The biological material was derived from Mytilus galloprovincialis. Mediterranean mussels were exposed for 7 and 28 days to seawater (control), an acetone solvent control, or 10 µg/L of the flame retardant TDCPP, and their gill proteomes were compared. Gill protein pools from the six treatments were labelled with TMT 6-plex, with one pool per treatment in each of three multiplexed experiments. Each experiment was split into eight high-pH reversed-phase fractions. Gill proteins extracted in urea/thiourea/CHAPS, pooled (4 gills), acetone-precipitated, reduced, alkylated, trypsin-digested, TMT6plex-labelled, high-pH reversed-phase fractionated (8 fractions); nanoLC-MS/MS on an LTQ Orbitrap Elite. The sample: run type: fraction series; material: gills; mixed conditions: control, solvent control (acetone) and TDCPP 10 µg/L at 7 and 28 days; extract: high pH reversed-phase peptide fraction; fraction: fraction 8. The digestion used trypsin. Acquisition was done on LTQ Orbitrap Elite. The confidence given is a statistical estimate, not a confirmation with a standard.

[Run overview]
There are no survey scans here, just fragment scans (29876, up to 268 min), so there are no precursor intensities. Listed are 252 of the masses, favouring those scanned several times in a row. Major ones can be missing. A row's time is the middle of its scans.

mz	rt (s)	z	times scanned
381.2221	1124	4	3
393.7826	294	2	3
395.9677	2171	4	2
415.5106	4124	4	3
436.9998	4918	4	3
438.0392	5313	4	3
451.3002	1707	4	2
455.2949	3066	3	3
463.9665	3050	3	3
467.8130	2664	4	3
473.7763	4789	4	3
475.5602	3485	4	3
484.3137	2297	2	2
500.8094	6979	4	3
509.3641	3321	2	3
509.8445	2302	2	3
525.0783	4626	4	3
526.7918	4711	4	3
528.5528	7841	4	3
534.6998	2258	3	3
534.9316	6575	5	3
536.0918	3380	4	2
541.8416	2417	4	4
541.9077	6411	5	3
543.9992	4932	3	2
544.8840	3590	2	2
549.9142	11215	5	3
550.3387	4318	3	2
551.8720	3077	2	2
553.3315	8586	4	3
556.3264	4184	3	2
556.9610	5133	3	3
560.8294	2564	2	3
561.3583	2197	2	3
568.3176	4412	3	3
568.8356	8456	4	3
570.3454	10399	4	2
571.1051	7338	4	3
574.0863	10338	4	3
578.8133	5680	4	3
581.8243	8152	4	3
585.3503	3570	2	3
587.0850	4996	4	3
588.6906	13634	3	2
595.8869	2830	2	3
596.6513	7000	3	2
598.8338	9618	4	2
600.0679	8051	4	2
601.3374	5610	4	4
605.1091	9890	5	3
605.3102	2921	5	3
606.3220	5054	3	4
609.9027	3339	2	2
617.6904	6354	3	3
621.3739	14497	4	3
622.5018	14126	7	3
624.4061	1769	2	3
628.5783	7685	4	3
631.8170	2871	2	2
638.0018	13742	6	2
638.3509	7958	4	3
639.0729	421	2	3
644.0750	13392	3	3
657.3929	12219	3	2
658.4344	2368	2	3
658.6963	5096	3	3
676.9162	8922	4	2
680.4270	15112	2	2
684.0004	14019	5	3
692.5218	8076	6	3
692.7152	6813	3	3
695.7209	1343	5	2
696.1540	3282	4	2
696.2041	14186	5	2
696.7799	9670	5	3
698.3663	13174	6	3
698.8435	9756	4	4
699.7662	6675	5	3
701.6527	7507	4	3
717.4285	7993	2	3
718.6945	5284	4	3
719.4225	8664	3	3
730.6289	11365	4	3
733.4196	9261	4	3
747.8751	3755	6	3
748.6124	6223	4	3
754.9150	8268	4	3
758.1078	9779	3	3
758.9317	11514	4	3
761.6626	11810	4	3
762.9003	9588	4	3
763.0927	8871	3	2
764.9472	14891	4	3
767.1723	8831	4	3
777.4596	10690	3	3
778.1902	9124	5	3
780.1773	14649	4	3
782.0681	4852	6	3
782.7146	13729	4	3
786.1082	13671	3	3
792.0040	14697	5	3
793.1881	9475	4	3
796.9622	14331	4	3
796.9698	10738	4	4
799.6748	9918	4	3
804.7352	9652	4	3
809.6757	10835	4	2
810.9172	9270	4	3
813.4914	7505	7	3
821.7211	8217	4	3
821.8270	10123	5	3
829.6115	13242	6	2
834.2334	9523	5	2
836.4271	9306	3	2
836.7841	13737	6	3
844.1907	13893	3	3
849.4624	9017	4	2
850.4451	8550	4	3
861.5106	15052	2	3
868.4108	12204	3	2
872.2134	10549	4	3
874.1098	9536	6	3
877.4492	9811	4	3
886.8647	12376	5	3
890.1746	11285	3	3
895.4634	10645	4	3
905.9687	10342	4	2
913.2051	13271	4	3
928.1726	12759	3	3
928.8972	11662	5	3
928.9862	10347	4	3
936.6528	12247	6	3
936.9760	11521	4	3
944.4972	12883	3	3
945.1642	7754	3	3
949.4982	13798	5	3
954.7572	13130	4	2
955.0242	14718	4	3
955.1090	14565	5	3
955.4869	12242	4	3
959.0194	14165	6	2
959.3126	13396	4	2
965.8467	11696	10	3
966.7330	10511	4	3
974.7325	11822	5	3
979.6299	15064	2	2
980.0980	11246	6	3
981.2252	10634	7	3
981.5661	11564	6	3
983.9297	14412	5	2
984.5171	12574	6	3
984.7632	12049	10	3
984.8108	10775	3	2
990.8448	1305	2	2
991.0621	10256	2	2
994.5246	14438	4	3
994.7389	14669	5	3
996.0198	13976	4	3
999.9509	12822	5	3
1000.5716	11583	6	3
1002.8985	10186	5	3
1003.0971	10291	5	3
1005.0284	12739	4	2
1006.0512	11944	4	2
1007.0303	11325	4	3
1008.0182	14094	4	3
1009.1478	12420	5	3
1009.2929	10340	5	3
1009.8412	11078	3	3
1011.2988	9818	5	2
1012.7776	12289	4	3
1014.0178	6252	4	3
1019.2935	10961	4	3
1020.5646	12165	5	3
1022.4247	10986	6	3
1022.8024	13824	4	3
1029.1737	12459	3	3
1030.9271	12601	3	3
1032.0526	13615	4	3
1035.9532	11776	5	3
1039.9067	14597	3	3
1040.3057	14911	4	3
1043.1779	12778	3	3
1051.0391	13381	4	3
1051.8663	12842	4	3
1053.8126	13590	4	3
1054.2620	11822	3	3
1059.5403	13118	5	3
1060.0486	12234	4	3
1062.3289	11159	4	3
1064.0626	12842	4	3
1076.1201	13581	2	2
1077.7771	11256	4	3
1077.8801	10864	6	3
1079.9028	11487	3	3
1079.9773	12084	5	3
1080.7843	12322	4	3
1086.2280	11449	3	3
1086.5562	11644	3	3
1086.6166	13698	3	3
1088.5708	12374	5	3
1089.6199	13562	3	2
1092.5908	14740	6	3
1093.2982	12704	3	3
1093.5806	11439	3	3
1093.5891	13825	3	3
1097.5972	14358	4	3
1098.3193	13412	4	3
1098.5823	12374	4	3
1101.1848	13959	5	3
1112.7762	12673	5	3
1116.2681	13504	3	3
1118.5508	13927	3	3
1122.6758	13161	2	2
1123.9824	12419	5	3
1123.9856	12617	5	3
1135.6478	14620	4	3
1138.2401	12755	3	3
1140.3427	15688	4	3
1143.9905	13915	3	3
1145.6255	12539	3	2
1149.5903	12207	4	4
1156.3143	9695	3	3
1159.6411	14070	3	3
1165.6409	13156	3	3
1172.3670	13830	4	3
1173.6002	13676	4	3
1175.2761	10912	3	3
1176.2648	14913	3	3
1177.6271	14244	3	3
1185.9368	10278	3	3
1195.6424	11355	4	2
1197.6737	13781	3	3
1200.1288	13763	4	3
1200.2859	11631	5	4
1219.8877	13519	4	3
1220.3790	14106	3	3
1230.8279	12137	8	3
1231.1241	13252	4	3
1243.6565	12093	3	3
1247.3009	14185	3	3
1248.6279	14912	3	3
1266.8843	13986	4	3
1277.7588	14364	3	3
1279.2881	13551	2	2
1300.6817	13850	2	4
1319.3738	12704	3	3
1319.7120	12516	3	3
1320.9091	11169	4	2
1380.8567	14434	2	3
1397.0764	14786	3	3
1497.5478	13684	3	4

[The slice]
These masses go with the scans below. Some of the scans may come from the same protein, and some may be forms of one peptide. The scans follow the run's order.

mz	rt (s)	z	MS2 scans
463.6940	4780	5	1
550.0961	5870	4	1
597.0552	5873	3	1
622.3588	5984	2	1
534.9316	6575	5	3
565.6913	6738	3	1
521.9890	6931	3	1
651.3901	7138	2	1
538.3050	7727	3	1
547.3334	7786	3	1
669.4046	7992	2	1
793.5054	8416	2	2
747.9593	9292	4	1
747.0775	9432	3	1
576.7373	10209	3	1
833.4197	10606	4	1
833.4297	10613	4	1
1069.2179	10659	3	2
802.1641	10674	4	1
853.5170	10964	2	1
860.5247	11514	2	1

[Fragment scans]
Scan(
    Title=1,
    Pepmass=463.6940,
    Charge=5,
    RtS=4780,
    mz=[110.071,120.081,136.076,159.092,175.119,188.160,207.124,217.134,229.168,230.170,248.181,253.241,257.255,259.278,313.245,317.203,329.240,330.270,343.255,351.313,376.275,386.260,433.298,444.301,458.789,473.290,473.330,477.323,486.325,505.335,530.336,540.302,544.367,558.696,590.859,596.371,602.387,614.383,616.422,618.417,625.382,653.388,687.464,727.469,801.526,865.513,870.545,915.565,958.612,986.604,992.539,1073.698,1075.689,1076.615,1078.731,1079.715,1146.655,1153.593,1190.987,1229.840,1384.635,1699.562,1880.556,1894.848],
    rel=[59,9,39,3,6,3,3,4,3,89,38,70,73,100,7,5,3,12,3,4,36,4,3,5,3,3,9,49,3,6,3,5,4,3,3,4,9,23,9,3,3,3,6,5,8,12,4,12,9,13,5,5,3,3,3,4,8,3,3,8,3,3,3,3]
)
Assigned peaks: 110.071 imm. H; 120.081 imm. F; 230.170 whole tag; 329.240 b1; 376.275 y1; 477.323 y2; 596.371 y3-H2O; 602.387 int. PFK[TMT6plex]; 614.383 y3; 618.417 int. FK[TMT6plex]I; 727.469 y4; 801.526 b3; 915.565 b4; 958.612 a5; 986.604 b5
Peptide matches:
- [TMT6plex]-VK[TMT6plex]DNAPFK[TMT6plex]IHTK[TMT6plex]: secure
Source protein: Calponin-homology (CH) domain-containing protein (MGAL_10B092334B, A0A8B6CDM1)

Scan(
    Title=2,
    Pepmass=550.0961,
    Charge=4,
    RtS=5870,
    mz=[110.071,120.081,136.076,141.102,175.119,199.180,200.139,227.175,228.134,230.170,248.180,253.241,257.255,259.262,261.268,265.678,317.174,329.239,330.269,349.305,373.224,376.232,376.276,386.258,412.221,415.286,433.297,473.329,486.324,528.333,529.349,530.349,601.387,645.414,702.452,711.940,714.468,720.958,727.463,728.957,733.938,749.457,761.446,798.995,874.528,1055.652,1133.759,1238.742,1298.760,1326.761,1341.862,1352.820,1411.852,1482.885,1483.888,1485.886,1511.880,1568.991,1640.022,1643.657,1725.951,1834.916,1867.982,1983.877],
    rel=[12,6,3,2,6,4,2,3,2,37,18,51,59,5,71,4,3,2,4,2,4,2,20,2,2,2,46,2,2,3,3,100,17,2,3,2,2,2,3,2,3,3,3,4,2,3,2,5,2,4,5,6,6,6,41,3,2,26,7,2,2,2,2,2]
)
Assigned peaks: 230.170 whole tag; 265.678 y3++; 376.276 y1; 412.221 int. PSIN; 415.286 y2-H2O; 433.297 y2; 528.333 b5-NH3++; 530.349 y3; 601.387 y4; 702.452 b2; 714.468 y5; 733.938 b9-NH3++; 798.995 b10++; 874.528 b12-NH3++; 1055.652 b5-NH3; 1352.820 b8-NH3; 1483.888 b9
Peptide matches:
- [TMT6plex]-K[TMT6plex]DTIRPSINLAPGK[TMT6plex]: probable
Source protein: Calponin-homology (CH) domain-containing protein (MGAL_10B092334B, A0A8B6CDM1)

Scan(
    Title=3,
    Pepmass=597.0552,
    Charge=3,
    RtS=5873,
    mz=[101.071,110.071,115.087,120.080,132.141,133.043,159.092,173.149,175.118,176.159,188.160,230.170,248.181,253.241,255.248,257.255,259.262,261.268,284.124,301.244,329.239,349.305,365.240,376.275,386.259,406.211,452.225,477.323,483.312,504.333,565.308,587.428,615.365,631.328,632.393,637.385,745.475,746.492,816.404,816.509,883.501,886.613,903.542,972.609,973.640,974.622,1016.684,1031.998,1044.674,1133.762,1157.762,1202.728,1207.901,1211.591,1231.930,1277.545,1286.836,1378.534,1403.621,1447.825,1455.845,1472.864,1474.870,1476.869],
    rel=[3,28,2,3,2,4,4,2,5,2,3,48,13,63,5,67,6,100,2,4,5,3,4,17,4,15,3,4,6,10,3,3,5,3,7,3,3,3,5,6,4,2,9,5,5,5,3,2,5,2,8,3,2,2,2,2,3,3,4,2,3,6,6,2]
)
Assigned peaks: 101.071 imm. Q; 230.170 whole tag; 376.275 y1; 504.333 y2; 587.428 b1; 615.365 y3-NH3; 632.393 y3; 745.475 y4; 816.509 y5; 886.613 b4; 903.542 y6; 973.640 b5; 1016.684 a6; 1044.674 b6; 1157.762 b7; 1202.728 y9
Peptide matches:
- [TMT6plex]-K[TMT6plex]ISVSALQQK[TMT6plex]: probable
Source protein: Calponin-homology (CH) domain-containing protein (MGAL_10B092334B, A0A8B6CDM1)

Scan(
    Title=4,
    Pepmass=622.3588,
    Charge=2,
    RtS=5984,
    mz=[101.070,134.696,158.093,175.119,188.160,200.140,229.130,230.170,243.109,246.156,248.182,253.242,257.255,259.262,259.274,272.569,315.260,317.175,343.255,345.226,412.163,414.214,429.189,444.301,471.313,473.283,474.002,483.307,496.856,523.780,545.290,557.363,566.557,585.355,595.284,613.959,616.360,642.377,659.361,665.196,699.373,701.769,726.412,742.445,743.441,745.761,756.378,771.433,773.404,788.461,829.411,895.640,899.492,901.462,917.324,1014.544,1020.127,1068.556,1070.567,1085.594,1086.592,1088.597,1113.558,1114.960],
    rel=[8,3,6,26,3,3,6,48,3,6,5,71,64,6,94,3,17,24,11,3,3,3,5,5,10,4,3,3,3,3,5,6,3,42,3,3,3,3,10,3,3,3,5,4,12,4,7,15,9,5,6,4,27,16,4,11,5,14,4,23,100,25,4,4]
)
Assigned peaks: 101.070 imm. Q; 158.093 y1-NH3; 175.119 y1; 229.130 y2-NH3; 230.170 whole tag; 246.156 y2; 315.260 a1; 343.255 b1; 345.226 y3; 414.214 int. WQV; 429.189 int. QNW; 471.313 b2; 473.283 y4; 557.363 a3; 585.355 b3; 659.361 y5; 743.441 a4; 756.378 y6-NH3; 771.433 b4; 773.404 y6; 899.492 b5; 901.462 y7
Peptide matches:
- [TMT6plex]-LQNWQVAR: secure
Source protein: Cilia- and flagella-associated protein 126 (MGAL_10B037626, A0A8B6HJY0)

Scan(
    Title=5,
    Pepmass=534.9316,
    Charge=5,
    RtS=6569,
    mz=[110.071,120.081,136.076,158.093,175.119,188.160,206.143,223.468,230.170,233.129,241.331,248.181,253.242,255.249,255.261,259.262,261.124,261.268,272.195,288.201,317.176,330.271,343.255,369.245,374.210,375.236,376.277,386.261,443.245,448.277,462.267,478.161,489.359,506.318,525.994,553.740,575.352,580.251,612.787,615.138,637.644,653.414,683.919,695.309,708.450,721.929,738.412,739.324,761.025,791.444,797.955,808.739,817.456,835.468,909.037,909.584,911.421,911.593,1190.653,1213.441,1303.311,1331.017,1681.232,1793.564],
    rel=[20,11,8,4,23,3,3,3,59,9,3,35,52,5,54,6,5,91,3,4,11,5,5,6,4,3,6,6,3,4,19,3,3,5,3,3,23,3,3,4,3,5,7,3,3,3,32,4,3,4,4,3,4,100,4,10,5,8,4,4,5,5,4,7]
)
Assigned peaks: 136.076 imm. Y; 158.093 y1-NH3; 175.119 y1; 230.170 whole tag; 374.210 int. PYI; 375.236 y3; 462.267 y4; 575.352 y5; 653.414 y9++; 738.412 y6; 817.456 y7-H2O; 835.468 y7; 909.584 b10-H2O++
Peptide matches:
- [TMT6plex]-RPVK[TMT6plex]PDVDIK[TMT6plex]PYISTVR: probable
Source protein: Collagen, type VI, alpha (MGAL_10B022863, A0A8B6H779)

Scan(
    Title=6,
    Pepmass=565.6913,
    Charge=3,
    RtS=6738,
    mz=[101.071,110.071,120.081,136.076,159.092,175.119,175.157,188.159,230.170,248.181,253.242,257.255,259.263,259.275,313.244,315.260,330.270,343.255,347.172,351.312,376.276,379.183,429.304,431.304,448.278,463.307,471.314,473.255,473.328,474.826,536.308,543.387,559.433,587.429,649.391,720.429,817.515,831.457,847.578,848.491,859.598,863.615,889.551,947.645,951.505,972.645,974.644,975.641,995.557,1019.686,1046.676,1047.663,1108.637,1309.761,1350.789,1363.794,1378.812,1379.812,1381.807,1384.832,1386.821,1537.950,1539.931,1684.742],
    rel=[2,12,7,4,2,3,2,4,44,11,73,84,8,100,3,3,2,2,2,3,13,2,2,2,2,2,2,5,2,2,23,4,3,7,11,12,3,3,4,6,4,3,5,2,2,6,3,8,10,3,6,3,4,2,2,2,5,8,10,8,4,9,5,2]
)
Assigned peaks: 101.071 imm. Q; 120.081 imm. F; 230.170 whole tag; 376.276 y1; 536.308 y2; 559.433 a1; 587.429 b1; 649.391 y3; 720.429 y4; 831.457 y5-NH3; 847.578 b3; 848.491 y5; 947.645 a4; 975.641 b4; 995.557 y6; 1046.676 b5; 1108.637 y7
Peptide matches:
- [TMT6plex]-K[TMT6plex]IFQAIC[Carbamidomethyl]K[TMT6plex]: secure
Source protein: Collagen, type VI, alpha (MGAL_10B022863, A0A8B6H779)

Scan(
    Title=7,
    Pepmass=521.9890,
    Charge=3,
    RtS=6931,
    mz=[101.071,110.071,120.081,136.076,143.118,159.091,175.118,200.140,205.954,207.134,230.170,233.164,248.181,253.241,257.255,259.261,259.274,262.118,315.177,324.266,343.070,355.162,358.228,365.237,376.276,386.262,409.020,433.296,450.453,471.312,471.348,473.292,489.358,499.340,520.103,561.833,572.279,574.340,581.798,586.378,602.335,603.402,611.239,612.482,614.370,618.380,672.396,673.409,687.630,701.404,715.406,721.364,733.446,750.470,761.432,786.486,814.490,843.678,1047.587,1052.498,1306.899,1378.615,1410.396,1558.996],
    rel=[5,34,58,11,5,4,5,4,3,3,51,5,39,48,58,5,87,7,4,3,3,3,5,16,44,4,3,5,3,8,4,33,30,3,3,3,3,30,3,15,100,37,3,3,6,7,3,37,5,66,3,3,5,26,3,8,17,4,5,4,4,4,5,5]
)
Assigned peaks: 120.081 imm. F; 230.170 whole tag; 376.276 y1; 471.348 y2-H2O; 489.358 y2; 574.340 a4; 586.378 y3-NH3; 602.335 b4; 603.402 y3; 673.409 a5; 701.404 b5; 733.446 y4-NH3; 750.470 y4; 814.490 b6
Peptide matches:
- [TMT6plex]-ESGVVIFNLK[TMT6plex]: secure
Source protein: Collagen, type VI, alpha (MGAL_10B022863, A0A8B6H779)

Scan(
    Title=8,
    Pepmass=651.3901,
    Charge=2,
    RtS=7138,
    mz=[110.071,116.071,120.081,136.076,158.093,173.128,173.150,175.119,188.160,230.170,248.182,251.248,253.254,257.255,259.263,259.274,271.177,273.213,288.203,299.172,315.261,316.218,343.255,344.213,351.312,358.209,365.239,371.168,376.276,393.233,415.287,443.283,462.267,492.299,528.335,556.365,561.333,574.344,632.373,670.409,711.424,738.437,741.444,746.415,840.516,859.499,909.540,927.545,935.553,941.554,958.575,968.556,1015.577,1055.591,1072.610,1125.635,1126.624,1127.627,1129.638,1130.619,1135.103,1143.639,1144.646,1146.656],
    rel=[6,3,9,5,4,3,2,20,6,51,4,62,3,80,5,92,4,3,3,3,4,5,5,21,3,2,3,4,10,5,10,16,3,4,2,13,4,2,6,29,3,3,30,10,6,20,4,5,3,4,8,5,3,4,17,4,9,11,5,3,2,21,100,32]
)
Assigned peaks: 158.093 y1-NH3; 175.119 y1; 230.170 whole tag; 271.177 y2-NH3; 288.203 y2; 299.172 int. LNA; 316.218 a1; 344.213 b1; 358.209 y3-NH3; 415.287 a2; 443.283 b2; 462.267 y4; 556.365 b3; 561.333 y5; 632.373 y6; 670.409 b4; 741.444 b5; 746.415 y7; 840.516 b6; 859.499 y8; 909.540 b7-H2O; 927.545 b7; 958.575 y9
Peptide matches:
- [TMT6plex]-NVLNAVSSIR: secure
Source protein: Collagen, type VI, alpha (MGAL_10B022863, A0A8B6H779)

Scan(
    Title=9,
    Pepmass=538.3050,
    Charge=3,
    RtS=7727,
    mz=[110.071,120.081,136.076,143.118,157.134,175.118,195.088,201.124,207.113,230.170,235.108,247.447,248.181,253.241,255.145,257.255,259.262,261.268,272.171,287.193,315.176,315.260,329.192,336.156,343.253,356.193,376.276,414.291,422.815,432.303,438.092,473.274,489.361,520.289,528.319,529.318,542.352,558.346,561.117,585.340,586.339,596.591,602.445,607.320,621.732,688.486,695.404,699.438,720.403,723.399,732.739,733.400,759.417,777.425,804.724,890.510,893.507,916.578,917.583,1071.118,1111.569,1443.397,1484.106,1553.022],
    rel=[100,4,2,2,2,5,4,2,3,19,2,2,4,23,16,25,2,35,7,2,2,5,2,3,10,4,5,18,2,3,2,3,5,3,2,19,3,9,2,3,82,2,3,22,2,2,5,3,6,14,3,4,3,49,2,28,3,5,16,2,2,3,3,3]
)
Assigned peaks: 110.071 imm. H; 120.081 imm. F; 175.118 y1; 195.088 int. GH; 201.124 int. IS; 207.113 int. SF-CO; 230.170 whole tag; 235.108 int. SF; 255.145 y2-NH3; 272.171 y2; 315.260 a1; 336.156 int. SFT; 343.253 b1; 356.193 y3-NH3; 414.291 b2; 520.289 y4; 529.318 b3; 558.346 a4; 586.339 b4; 607.320 y5; 695.404 a5; 720.403 y6; 723.399 b5; 759.417 y7-H2O; 777.425 y7; 890.510 y8; 893.507 b7
Peptide matches:
- [TMT6plex]-LAN[Deamidated]GHLGISFTPR: secure
Source protein: Calponin-homology (CH) domain-containing protein (MGAL_10B092334B, A0A8B6CDM1)

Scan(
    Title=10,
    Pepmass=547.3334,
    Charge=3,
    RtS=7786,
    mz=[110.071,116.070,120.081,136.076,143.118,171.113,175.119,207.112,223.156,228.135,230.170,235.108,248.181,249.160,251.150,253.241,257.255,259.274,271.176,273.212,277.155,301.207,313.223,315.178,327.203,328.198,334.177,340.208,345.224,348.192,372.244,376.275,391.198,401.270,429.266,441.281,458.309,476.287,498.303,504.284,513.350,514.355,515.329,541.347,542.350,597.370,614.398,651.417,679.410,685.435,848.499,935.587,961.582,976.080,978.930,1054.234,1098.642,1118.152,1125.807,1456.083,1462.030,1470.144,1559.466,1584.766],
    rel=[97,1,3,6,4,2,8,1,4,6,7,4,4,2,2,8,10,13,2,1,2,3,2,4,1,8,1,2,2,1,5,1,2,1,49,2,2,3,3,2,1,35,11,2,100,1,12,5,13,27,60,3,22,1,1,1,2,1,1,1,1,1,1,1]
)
Assigned peaks: 110.071 imm. H; 136.076 imm. Y; 143.118 int. GI-CO; 171.113 int. GI; 175.119 y1; 207.112 int. YA-CO; 223.156 int. IH-CO; 228.135 int. AVG; 230.170 whole tag; 235.108 int. YA; 249.160 int. IY-CO; 251.150 int. IH; 271.176 y2-NH3; 273.212 a1; 277.155 int. IY; 301.207 b1; 327.203 int. VGIG; 328.198 y3-NH3; 334.177 int. YAV; 340.208 b5++; 345.224 y3; 348.192 int. IYA; 372.244 b2; 391.198 int. YAVG; 401.270 a3; 429.266 b3; 441.281 y4-NH3; 458.309 y4; 498.303 y5-NH3; 514.355 a4; 515.329 y5; 542.350 b4; 597.370 y6-NH3; 614.398 y6; 651.417 a5; 679.410 b5; 685.435 y7; 848.499 y8; 961.582 y9; 1098.642 y10
Peptide matches:
- [TMT6plex]-AAGIHIYAVGIGLR: secure
Source protein: Collagen, type VI, alpha (MGAL_10B022863, A0A8B6H779)

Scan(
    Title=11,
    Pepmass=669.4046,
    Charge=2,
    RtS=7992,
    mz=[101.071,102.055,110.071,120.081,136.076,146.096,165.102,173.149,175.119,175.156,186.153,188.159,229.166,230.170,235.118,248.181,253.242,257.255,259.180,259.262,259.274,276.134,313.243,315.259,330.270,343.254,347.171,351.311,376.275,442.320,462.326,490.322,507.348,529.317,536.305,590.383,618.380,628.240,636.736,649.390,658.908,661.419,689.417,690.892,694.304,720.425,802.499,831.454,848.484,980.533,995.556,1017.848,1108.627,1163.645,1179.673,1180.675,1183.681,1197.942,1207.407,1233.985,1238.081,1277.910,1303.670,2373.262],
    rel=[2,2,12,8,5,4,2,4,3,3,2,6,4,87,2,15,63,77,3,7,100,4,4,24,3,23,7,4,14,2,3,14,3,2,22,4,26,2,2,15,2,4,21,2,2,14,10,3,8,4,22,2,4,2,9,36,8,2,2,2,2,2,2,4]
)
Relative to scan 6, this peptide measures about 357.26 Da lighter. Shared peaks include that scan's y1, y2, y3, y4, y5 and y6. Moved by the same mass: that scan's b3 to 490.322 (b2 here), b4 to 618.380 (b3 here), b5 to 689.417 (b4 here).
Assigned peaks: 101.071 imm. Q; 120.081 imm. F; 230.170 whole tag; 315.259 a1; 343.254 b1; 347.171 int. FQA; 376.275 y1; 462.326 a2; 490.322 b2; 536.305 y2; 590.383 a3; 618.380 b3; 649.390 y3; 661.419 a4; 689.417 b4; 720.425 y4; 802.499 b5; 831.454 y5-NH3; 848.484 y5; 995.556 y6
Peptide matches:
- [TMT6plex]-IFQAIC[Carbamidomethyl]K[TMT6plex]: secure
Source protein: Collagen, type VI, alpha (MGAL_10B022863, A0A8B6H779)

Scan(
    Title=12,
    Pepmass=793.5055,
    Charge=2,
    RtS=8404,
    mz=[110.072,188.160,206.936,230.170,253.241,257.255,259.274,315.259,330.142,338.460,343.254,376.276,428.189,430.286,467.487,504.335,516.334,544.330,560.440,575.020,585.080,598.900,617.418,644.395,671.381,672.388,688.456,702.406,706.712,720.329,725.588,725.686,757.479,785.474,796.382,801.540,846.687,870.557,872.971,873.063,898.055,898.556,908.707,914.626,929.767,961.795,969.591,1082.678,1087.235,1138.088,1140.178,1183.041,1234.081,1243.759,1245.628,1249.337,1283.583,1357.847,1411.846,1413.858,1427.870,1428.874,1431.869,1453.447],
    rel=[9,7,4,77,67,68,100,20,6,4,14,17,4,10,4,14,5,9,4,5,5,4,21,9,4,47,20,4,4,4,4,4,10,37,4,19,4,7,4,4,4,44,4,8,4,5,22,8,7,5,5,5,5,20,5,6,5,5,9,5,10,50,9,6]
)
Assigned peaks: 230.170 whole tag; 315.259 a1; 330.142 int. SNQ; 343.254 b1; 376.276 y1; 430.286 b2; 504.335 y2; 516.334 a3; 544.330 b3; 617.418 y3; 644.395 a4; 672.388 b4; 688.456 y4; 757.479 a5; 785.474 b5; 801.540 y5; 870.557 a6; 898.556 b6; 914.626 y6; 969.591 b7; 1082.678 b8; 1243.759 y9
Peptide matches:
- [TMT6plex]-ISNQILALQK[TMT6plex]: secure
Source protein: Collagen, type VI, alpha (MGAL_10B022863, A0A8B6H779)

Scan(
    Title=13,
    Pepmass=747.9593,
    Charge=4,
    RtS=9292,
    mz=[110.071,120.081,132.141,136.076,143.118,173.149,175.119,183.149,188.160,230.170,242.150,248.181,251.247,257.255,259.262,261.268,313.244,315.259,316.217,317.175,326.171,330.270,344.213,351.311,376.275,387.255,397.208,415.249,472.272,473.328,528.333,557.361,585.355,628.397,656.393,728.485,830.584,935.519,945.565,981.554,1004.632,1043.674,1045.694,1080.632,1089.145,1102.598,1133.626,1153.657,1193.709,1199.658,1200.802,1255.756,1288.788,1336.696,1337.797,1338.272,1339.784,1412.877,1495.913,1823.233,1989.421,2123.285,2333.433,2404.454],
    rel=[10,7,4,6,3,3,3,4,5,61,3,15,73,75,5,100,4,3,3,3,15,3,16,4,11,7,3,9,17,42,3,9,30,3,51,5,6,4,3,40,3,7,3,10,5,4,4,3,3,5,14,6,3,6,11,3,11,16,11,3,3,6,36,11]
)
Assigned peaks: 230.170 whole tag; 242.150 int. AGI; 316.217 a1; 326.171 int. PLD; 344.213 b1; 376.275 y1; 387.255 a2; 397.208 int. APLD; 415.249 b2; 472.272 b3; 473.328 y2; 557.361 a4; 585.355 b4; 628.397 a5; 656.393 b5; 830.584 y3; 981.554 b8; 1004.632 y14++; 1080.632 b9; 1193.709 b10; 1200.802 y7; 1412.877 y9; 2123.285 y15; 2333.433 y17; 2404.454 y18
Peptide matches:
- [TMT6plex]-NAGIAPLDVLVQRPDGSLIK[TMT6plex]PK[TMT6plex]: secure
Source protein: Calponin-homology (CH) domain-containing protein (MGAL_10B092334B, A0A8B6CDM1)

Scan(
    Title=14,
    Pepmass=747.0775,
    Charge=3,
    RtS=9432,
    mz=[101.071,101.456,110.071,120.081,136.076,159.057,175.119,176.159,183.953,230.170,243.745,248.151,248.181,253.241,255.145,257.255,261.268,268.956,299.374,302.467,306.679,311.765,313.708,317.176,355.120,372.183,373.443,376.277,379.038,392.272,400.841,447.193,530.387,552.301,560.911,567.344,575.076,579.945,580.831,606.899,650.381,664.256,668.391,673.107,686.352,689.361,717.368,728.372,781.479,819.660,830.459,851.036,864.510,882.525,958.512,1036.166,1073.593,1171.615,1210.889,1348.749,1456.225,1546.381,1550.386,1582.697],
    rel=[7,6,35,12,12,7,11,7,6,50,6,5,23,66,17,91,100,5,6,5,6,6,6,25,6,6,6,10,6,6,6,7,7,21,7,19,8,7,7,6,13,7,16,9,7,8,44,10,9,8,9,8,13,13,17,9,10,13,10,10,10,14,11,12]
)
Assigned peaks: 101.071 imm. Q; 110.071 imm. H; 120.081 imm. F; 175.119 y1; 230.170 whole tag; 567.344 b3; 650.381 b4-H2O; 668.391 b4; 717.368 y6; 781.479 b5; 830.459 y7; 864.510 b6-H2O; 882.525 b6; 958.512 y8; 1171.615 y11
Peptide matches:
- [TMT6plex]-HTVTITWGGVQIPNSPFR: secure
Source protein: Calponin-homology (CH) domain-containing protein (MGAL_10B092334B, A0A8B6CDM1)

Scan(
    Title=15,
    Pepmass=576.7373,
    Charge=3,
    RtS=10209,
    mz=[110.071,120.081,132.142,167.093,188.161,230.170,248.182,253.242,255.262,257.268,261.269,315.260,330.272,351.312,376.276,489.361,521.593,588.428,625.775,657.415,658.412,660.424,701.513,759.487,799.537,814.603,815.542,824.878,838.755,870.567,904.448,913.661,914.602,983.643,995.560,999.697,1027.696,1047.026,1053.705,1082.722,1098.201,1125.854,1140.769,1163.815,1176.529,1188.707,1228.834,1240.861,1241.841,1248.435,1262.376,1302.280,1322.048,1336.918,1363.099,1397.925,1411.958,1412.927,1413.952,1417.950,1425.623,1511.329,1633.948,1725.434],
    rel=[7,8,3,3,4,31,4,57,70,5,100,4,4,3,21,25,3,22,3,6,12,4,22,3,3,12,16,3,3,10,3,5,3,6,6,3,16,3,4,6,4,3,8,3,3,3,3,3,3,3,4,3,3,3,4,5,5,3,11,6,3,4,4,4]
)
Assigned peaks: 230.170 whole tag; 315.260 a1; 376.276 y1; 489.361 y2; 588.428 y3; 701.513 y4; 814.603 y5; 815.542 b3; 913.661 y6; 914.602 b4; 999.697 a5; 1027.696 b5; 1140.769 b6
Peptide matches:
- [TMT6plex]-LK[TMT6plex]DVLLVLK[TMT6plex]: secure
Source protein: Cullin-5 (MGAL_10B017527, A0A8B6GC79)

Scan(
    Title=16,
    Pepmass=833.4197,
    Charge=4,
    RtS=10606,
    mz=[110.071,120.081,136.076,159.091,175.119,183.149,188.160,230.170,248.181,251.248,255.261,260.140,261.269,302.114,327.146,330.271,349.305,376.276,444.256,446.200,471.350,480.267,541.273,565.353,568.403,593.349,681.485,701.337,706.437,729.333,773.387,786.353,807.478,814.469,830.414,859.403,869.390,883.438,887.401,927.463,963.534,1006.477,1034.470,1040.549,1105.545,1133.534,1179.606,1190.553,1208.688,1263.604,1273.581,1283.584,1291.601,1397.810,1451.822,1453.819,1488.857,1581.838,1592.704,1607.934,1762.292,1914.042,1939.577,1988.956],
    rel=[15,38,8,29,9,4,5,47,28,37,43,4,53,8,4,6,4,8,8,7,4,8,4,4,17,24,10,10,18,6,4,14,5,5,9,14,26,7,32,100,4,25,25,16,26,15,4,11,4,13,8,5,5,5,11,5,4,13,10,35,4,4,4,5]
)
Assigned peaks: 120.081 imm. F; 159.091 imm. W; 175.119 y1; 230.170 whole tag; 302.114 int. WD; 444.256 y4; 446.200 b4; 471.350 int. LK[TMT6plex]; 541.273 y5-NH3; 568.403 int. PLK[TMT6plex]; 681.485 int. PLK[TMT6plex]I; 701.337 a6; 729.333 b6; 773.387 y7; 786.353 b7; 830.414 y8; 859.403 a8; 869.390 b8-H2O; 887.401 b8; 927.463 y9; 1006.477 a9; 1034.470 b9; 1040.549 y10; 1105.545 a10; 1133.534 b10; 1190.553 b11; 1263.604 a12; 1291.601 b12; 1397.810 y11; 1592.704 b14; 1607.934 y13
Peptide matches:
- SRDSPWGTFVGTWDMPLK[TMT6plex]IPGNTNPTAR: probable
Source protein: Cilia- and flagella-associated protein 126 (MGAL_10B037626, A0A8B6HJY0)

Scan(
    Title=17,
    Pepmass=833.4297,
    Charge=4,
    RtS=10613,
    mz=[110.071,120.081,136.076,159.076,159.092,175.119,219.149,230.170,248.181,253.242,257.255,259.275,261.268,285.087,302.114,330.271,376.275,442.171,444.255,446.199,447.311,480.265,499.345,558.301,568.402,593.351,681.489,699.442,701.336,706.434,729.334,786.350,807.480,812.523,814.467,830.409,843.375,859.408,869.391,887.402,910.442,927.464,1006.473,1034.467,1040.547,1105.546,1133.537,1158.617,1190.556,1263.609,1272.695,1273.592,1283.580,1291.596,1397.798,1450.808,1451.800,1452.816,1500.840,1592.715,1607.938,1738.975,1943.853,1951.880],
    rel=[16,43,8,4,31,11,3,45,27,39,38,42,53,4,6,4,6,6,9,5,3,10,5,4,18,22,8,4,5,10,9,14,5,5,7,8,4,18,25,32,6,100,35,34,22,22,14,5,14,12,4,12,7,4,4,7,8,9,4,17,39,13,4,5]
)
Same precursor as scan 16 and at about the same time. The peaks in common include that scan's b14, y1, y4, y8, y9, y10, y11 and y13.
Assigned peaks: 120.081 imm. F; 159.076 int. GT; 159.092 imm. W; 175.119 y1; 230.170 whole tag; 302.114 int. WD; 444.255 y4; 446.199 b4; 558.301 y5; 568.402 int. PLK[TMT6plex]; 681.489 int. PLK[TMT6plex]I; 699.442 int. MPLK[TMT6plex]; 701.336 a6; 729.334 b6; 786.350 b7; 830.409 y8; 859.408 a8; 869.391 b8-H2O; 887.402 b8; 910.442 y9-NH3; 927.464 y9; 1006.473 a9; 1034.467 b9; 1040.547 y10; 1105.546 a10; 1133.537 b10; 1190.556 b11; 1263.609 a12; 1273.592 b12-H2O; 1291.596 b12; 1397.798 y11; 1592.715 b14; 1607.938 y13; 1738.975 y14
Peptide matches:
- SRDSPWGTFVGTWDMPLK[TMT6plex]IPGNTNPTAR: secure
Source protein: Cilia- and flagella-associated protein 126 (MGAL_10B037626, A0A8B6HJY0)

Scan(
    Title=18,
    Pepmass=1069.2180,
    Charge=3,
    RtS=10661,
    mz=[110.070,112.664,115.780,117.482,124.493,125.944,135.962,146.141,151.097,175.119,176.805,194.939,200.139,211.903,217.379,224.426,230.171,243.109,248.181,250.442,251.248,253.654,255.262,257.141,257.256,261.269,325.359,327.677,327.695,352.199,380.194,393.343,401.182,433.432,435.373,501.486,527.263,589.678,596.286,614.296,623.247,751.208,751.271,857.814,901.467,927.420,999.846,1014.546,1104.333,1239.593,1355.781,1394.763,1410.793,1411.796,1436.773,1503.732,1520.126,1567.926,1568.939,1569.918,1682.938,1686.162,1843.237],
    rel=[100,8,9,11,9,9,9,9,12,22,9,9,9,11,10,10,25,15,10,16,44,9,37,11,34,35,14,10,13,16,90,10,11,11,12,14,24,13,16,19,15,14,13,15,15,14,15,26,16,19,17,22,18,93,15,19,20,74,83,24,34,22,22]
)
Assigned peaks: 110.070 imm. H; 175.119 y1; 230.171 whole tag; 352.199 a3; 380.194 b3; 401.182 int. SANQ; 527.263 b4; 614.296 b5; 901.467 y7; 927.420 b8; 1014.546 y8; 1567.926 y11; 1568.939 y11 iso1; 1682.938 y12
Peptide matches:
- [Acetyl]-SLHFSANQYTNAFDPVK[TMT6plex]LQNWQVAR: probable
Source protein: Cilia- and flagella-associated protein 126 (MGAL_10B037626, A0A8B6HJY0)

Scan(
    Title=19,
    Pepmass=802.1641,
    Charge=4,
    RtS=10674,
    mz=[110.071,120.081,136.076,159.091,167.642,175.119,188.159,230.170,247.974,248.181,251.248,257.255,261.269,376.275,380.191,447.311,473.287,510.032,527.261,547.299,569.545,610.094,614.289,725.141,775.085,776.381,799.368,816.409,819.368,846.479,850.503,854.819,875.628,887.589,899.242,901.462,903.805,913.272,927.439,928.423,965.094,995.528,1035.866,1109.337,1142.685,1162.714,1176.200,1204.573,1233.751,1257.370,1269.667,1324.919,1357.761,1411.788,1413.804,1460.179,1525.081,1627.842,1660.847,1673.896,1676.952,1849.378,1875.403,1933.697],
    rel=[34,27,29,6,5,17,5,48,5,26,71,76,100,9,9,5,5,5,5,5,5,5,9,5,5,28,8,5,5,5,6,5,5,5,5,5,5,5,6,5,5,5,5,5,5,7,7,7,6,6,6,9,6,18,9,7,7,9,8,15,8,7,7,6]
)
Same neutral mass as scan 18, in a different charge state and at about the same time. Shared peaks include that scan's b3, b4, b5, b8, y1 and y7.
Assigned peaks: 110.071 imm. H; 120.081 imm. F; 136.076 imm. Y; 159.091 imm. W; 175.119 y1; 230.170 whole tag; 380.191 b3; 473.287 y4; 527.261 b4; 614.289 b5; 799.368 b7; 901.462 y7; 927.439 b8
Peptide matches:
- [Acetyl]-SLHFSANQYTNAFDPVK[TMT6plex]LQNWQVAR: probable
Source protein: Cilia- and flagella-associated protein 126 (MGAL_10B037626, A0A8B6HJY0)

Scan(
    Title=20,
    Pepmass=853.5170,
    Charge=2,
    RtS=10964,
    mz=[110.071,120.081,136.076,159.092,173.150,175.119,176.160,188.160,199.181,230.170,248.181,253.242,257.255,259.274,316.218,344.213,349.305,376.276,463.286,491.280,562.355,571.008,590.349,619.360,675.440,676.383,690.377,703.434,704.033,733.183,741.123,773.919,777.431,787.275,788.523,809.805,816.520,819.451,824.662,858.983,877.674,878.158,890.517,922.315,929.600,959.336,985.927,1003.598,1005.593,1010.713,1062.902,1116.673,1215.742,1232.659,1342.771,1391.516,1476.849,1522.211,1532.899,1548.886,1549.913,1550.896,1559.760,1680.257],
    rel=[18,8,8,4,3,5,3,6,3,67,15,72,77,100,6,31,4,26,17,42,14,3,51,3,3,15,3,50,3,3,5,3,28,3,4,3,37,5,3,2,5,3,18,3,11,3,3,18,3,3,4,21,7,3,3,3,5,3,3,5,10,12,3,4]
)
Assigned peaks: 120.081 imm. F; 230.170 whole tag; 316.218 a1; 344.213 b1; 376.276 y1; 463.286 a2; 491.280 b2; 562.355 a3; 590.349 b3; 619.360 y3; 675.440 a4; 676.383 y4; 703.434 b4; 777.431 y5; 788.523 a5; 816.520 b5; 890.517 y6; 929.600 b6; 1003.598 y7; 1116.673 y8; 1215.742 b9
Peptide matches:
- [TMT6plex]-NFVLLLTGQDK[TMT6plex]: secure
Source protein: Collagen, type VI, alpha (MGAL_10B022863, A0A8B6H779)

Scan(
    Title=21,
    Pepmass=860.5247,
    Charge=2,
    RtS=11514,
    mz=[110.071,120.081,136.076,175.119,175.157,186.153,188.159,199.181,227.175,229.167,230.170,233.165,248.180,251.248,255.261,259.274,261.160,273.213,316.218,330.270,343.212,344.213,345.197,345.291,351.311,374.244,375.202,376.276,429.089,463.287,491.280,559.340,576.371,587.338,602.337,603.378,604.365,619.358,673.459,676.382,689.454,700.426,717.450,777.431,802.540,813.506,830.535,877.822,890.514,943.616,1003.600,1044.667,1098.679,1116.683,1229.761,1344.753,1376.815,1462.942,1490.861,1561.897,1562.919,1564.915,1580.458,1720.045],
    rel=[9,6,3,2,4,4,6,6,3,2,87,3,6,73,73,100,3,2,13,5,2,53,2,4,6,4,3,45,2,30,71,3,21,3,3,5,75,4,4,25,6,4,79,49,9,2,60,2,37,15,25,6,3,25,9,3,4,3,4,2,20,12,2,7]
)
Assigned peaks: 120.081 imm. F; 199.181 int. IL-CO; 227.175 int. IL; 230.170 whole tag; 233.165 int. FI-CO; 261.160 int. FI; 316.218 a1; 344.213 b1; 374.244 int. FIL; 376.276 y1; 463.287 a2; 491.280 b2; 576.371 a3; 587.338 b3-NH3; 602.337 y3-NH3; 604.365 b3; 619.358 y3; 676.382 y4; 689.454 a4; 700.426 b4-NH3; 717.450 b4; 777.431 y5; 802.540 a5; 813.506 b5-NH3; 830.535 b5; 890.514 y6; 943.616 b6; 1003.600 y7; 1044.667 b7; 1098.679 y8-H2O; 1116.683 y8; 1720.045 precursor
Peptide matches:
- [TMT6plex]-NFILLITGQDK[TMT6plex]: secure
Source protein: Collagen, type VI, alpha (MGAL_10B022863, A0A8B6H779)

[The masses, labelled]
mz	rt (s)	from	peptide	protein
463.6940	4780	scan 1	[TMT6plex]-VK[TMT6plex]DNAPFK[TMT6plex]IHTK[TMT6plex]	Calponin-homology (CH) domain-containing protein (A0A8B6CDM1)
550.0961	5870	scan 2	[TMT6plex]-K[TMT6plex]DTIRPSINLAPGK[TMT6plex]	Calponin-homology (CH) domain-containing protein (A0A8B6CDM1)
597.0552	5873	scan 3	[TMT6plex]-K[TMT6plex]ISVSALQQK[TMT6plex]	Calponin-homology (CH) domain-containing protein (A0A8B6CDM1)
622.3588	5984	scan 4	[TMT6plex]-LQNWQVAR	Cilia- and flagella-associated protein 126 (A0A8B6HJY0)
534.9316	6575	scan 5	[TMT6plex]-RPVK[TMT6plex]PDVDIK[TMT6plex]PYISTVR	Collagen, type VI, alpha (A0A8B6H779)
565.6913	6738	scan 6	[TMT6plex]-K[TMT6plex]IFQAIC[Carbamidomethyl]K[TMT6plex]	Collagen, type VI, alpha (A0A8B6H779)
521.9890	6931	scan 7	[TMT6plex]-ESGVVIFNLK[TMT6plex]	Collagen, type VI, alpha (A0A8B6H779)
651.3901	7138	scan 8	[TMT6plex]-NVLNAVSSIR	Collagen, type VI, alpha (A0A8B6H779)
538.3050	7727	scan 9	[TMT6plex]-LAN[Deamidated]GHLGISFTPR	Calponin-homology (CH) domain-containing protein (A0A8B6CDM1)
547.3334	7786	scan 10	[TMT6plex]-AAGIHIYAVGIGLR	Collagen, type VI, alpha (A0A8B6H779)
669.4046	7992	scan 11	[TMT6plex]-IFQAIC[Carbamidomethyl]K[TMT6plex]	Collagen, type VI, alpha (A0A8B6H779)
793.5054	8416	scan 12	[TMT6plex]-ISNQILALQK[TMT6plex]	Collagen, type VI, alpha (A0A8B6H779)
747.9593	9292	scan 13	[TMT6plex]-NAGIAPLDVLVQRPDGSLIK[TMT6plex]PK[TMT6plex]	Calponin-homology (CH) domain-containing protein (A0A8B6CDM1)
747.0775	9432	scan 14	[TMT6plex]-HTVTITWGGVQIPNSPFR	Calponin-homology (CH) domain-containing protein (A0A8B6CDM1)
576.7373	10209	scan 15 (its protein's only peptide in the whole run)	[TMT6plex]-LK[TMT6plex]DVLLVLK[TMT6plex]	Cullin-5 (A0A8B6GC79) (rests on one peptide)
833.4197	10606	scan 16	SRDSPWGTFVGTWDMPLK[TMT6plex]IPGNTNPTAR	Cilia- and flagella-associated protein 126 (A0A8B6HJY0)
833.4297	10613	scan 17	SRDSPWGTFVGTWDMPLK[TMT6plex]IPGNTNPTAR	Cilia- and flagella-associated protein 126 (A0A8B6HJY0)
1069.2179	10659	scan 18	[Acetyl]-SLHFSANQYTNAFDPVK[TMT6plex]LQNWQVAR	Cilia- and flagella-associated protein 126 (A0A8B6HJY0)
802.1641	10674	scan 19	[Acetyl]-SLHFSANQYTNAFDPVK[TMT6plex]LQNWQVAR	Cilia- and flagella-associated protein 126 (A0A8B6HJY0)
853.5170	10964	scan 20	[TMT6plex]-NFVLLLTGQDK[TMT6plex]	Collagen, type VI, alpha (A0A8B6H779)
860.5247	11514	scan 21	[TMT6plex]-NFILLITGQDK[TMT6plex]	Collagen, type VI, alpha (A0A8B6H779)

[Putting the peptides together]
- Scans 1, 2, 3, 9, 13 and 14: 6 peptides of Calponin-homology (CH) domain-containing protein (MGAL_10B092334B, A0A8B6CDM1). These scans cover residues 277-290, 351-362, 598-615, 1705-1726, 2113-2125 and 2419-2428 of its 2730 residues.
- Scans 4, 16, 17, 18 and 19: 3 peptides of Cilia- and flagella-associated protein 126 (MGAL_10B037626, A0A8B6HJY0). These scans cover residues 2-26 and 56-83 of its 238 residues.
- Scans 5, 6, 7, 8, 10, 11, 12, 20 and 21: 9 peptides of Collagen, type VI, alpha (MGAL_10B022863, A0A8B6H779). These scans cover residues 283-292, 639-648, 2050-2057, 2795-2805, 3231-3244, 3486-3502, 5242-5252 and 5874-5883 of its 6443 residues.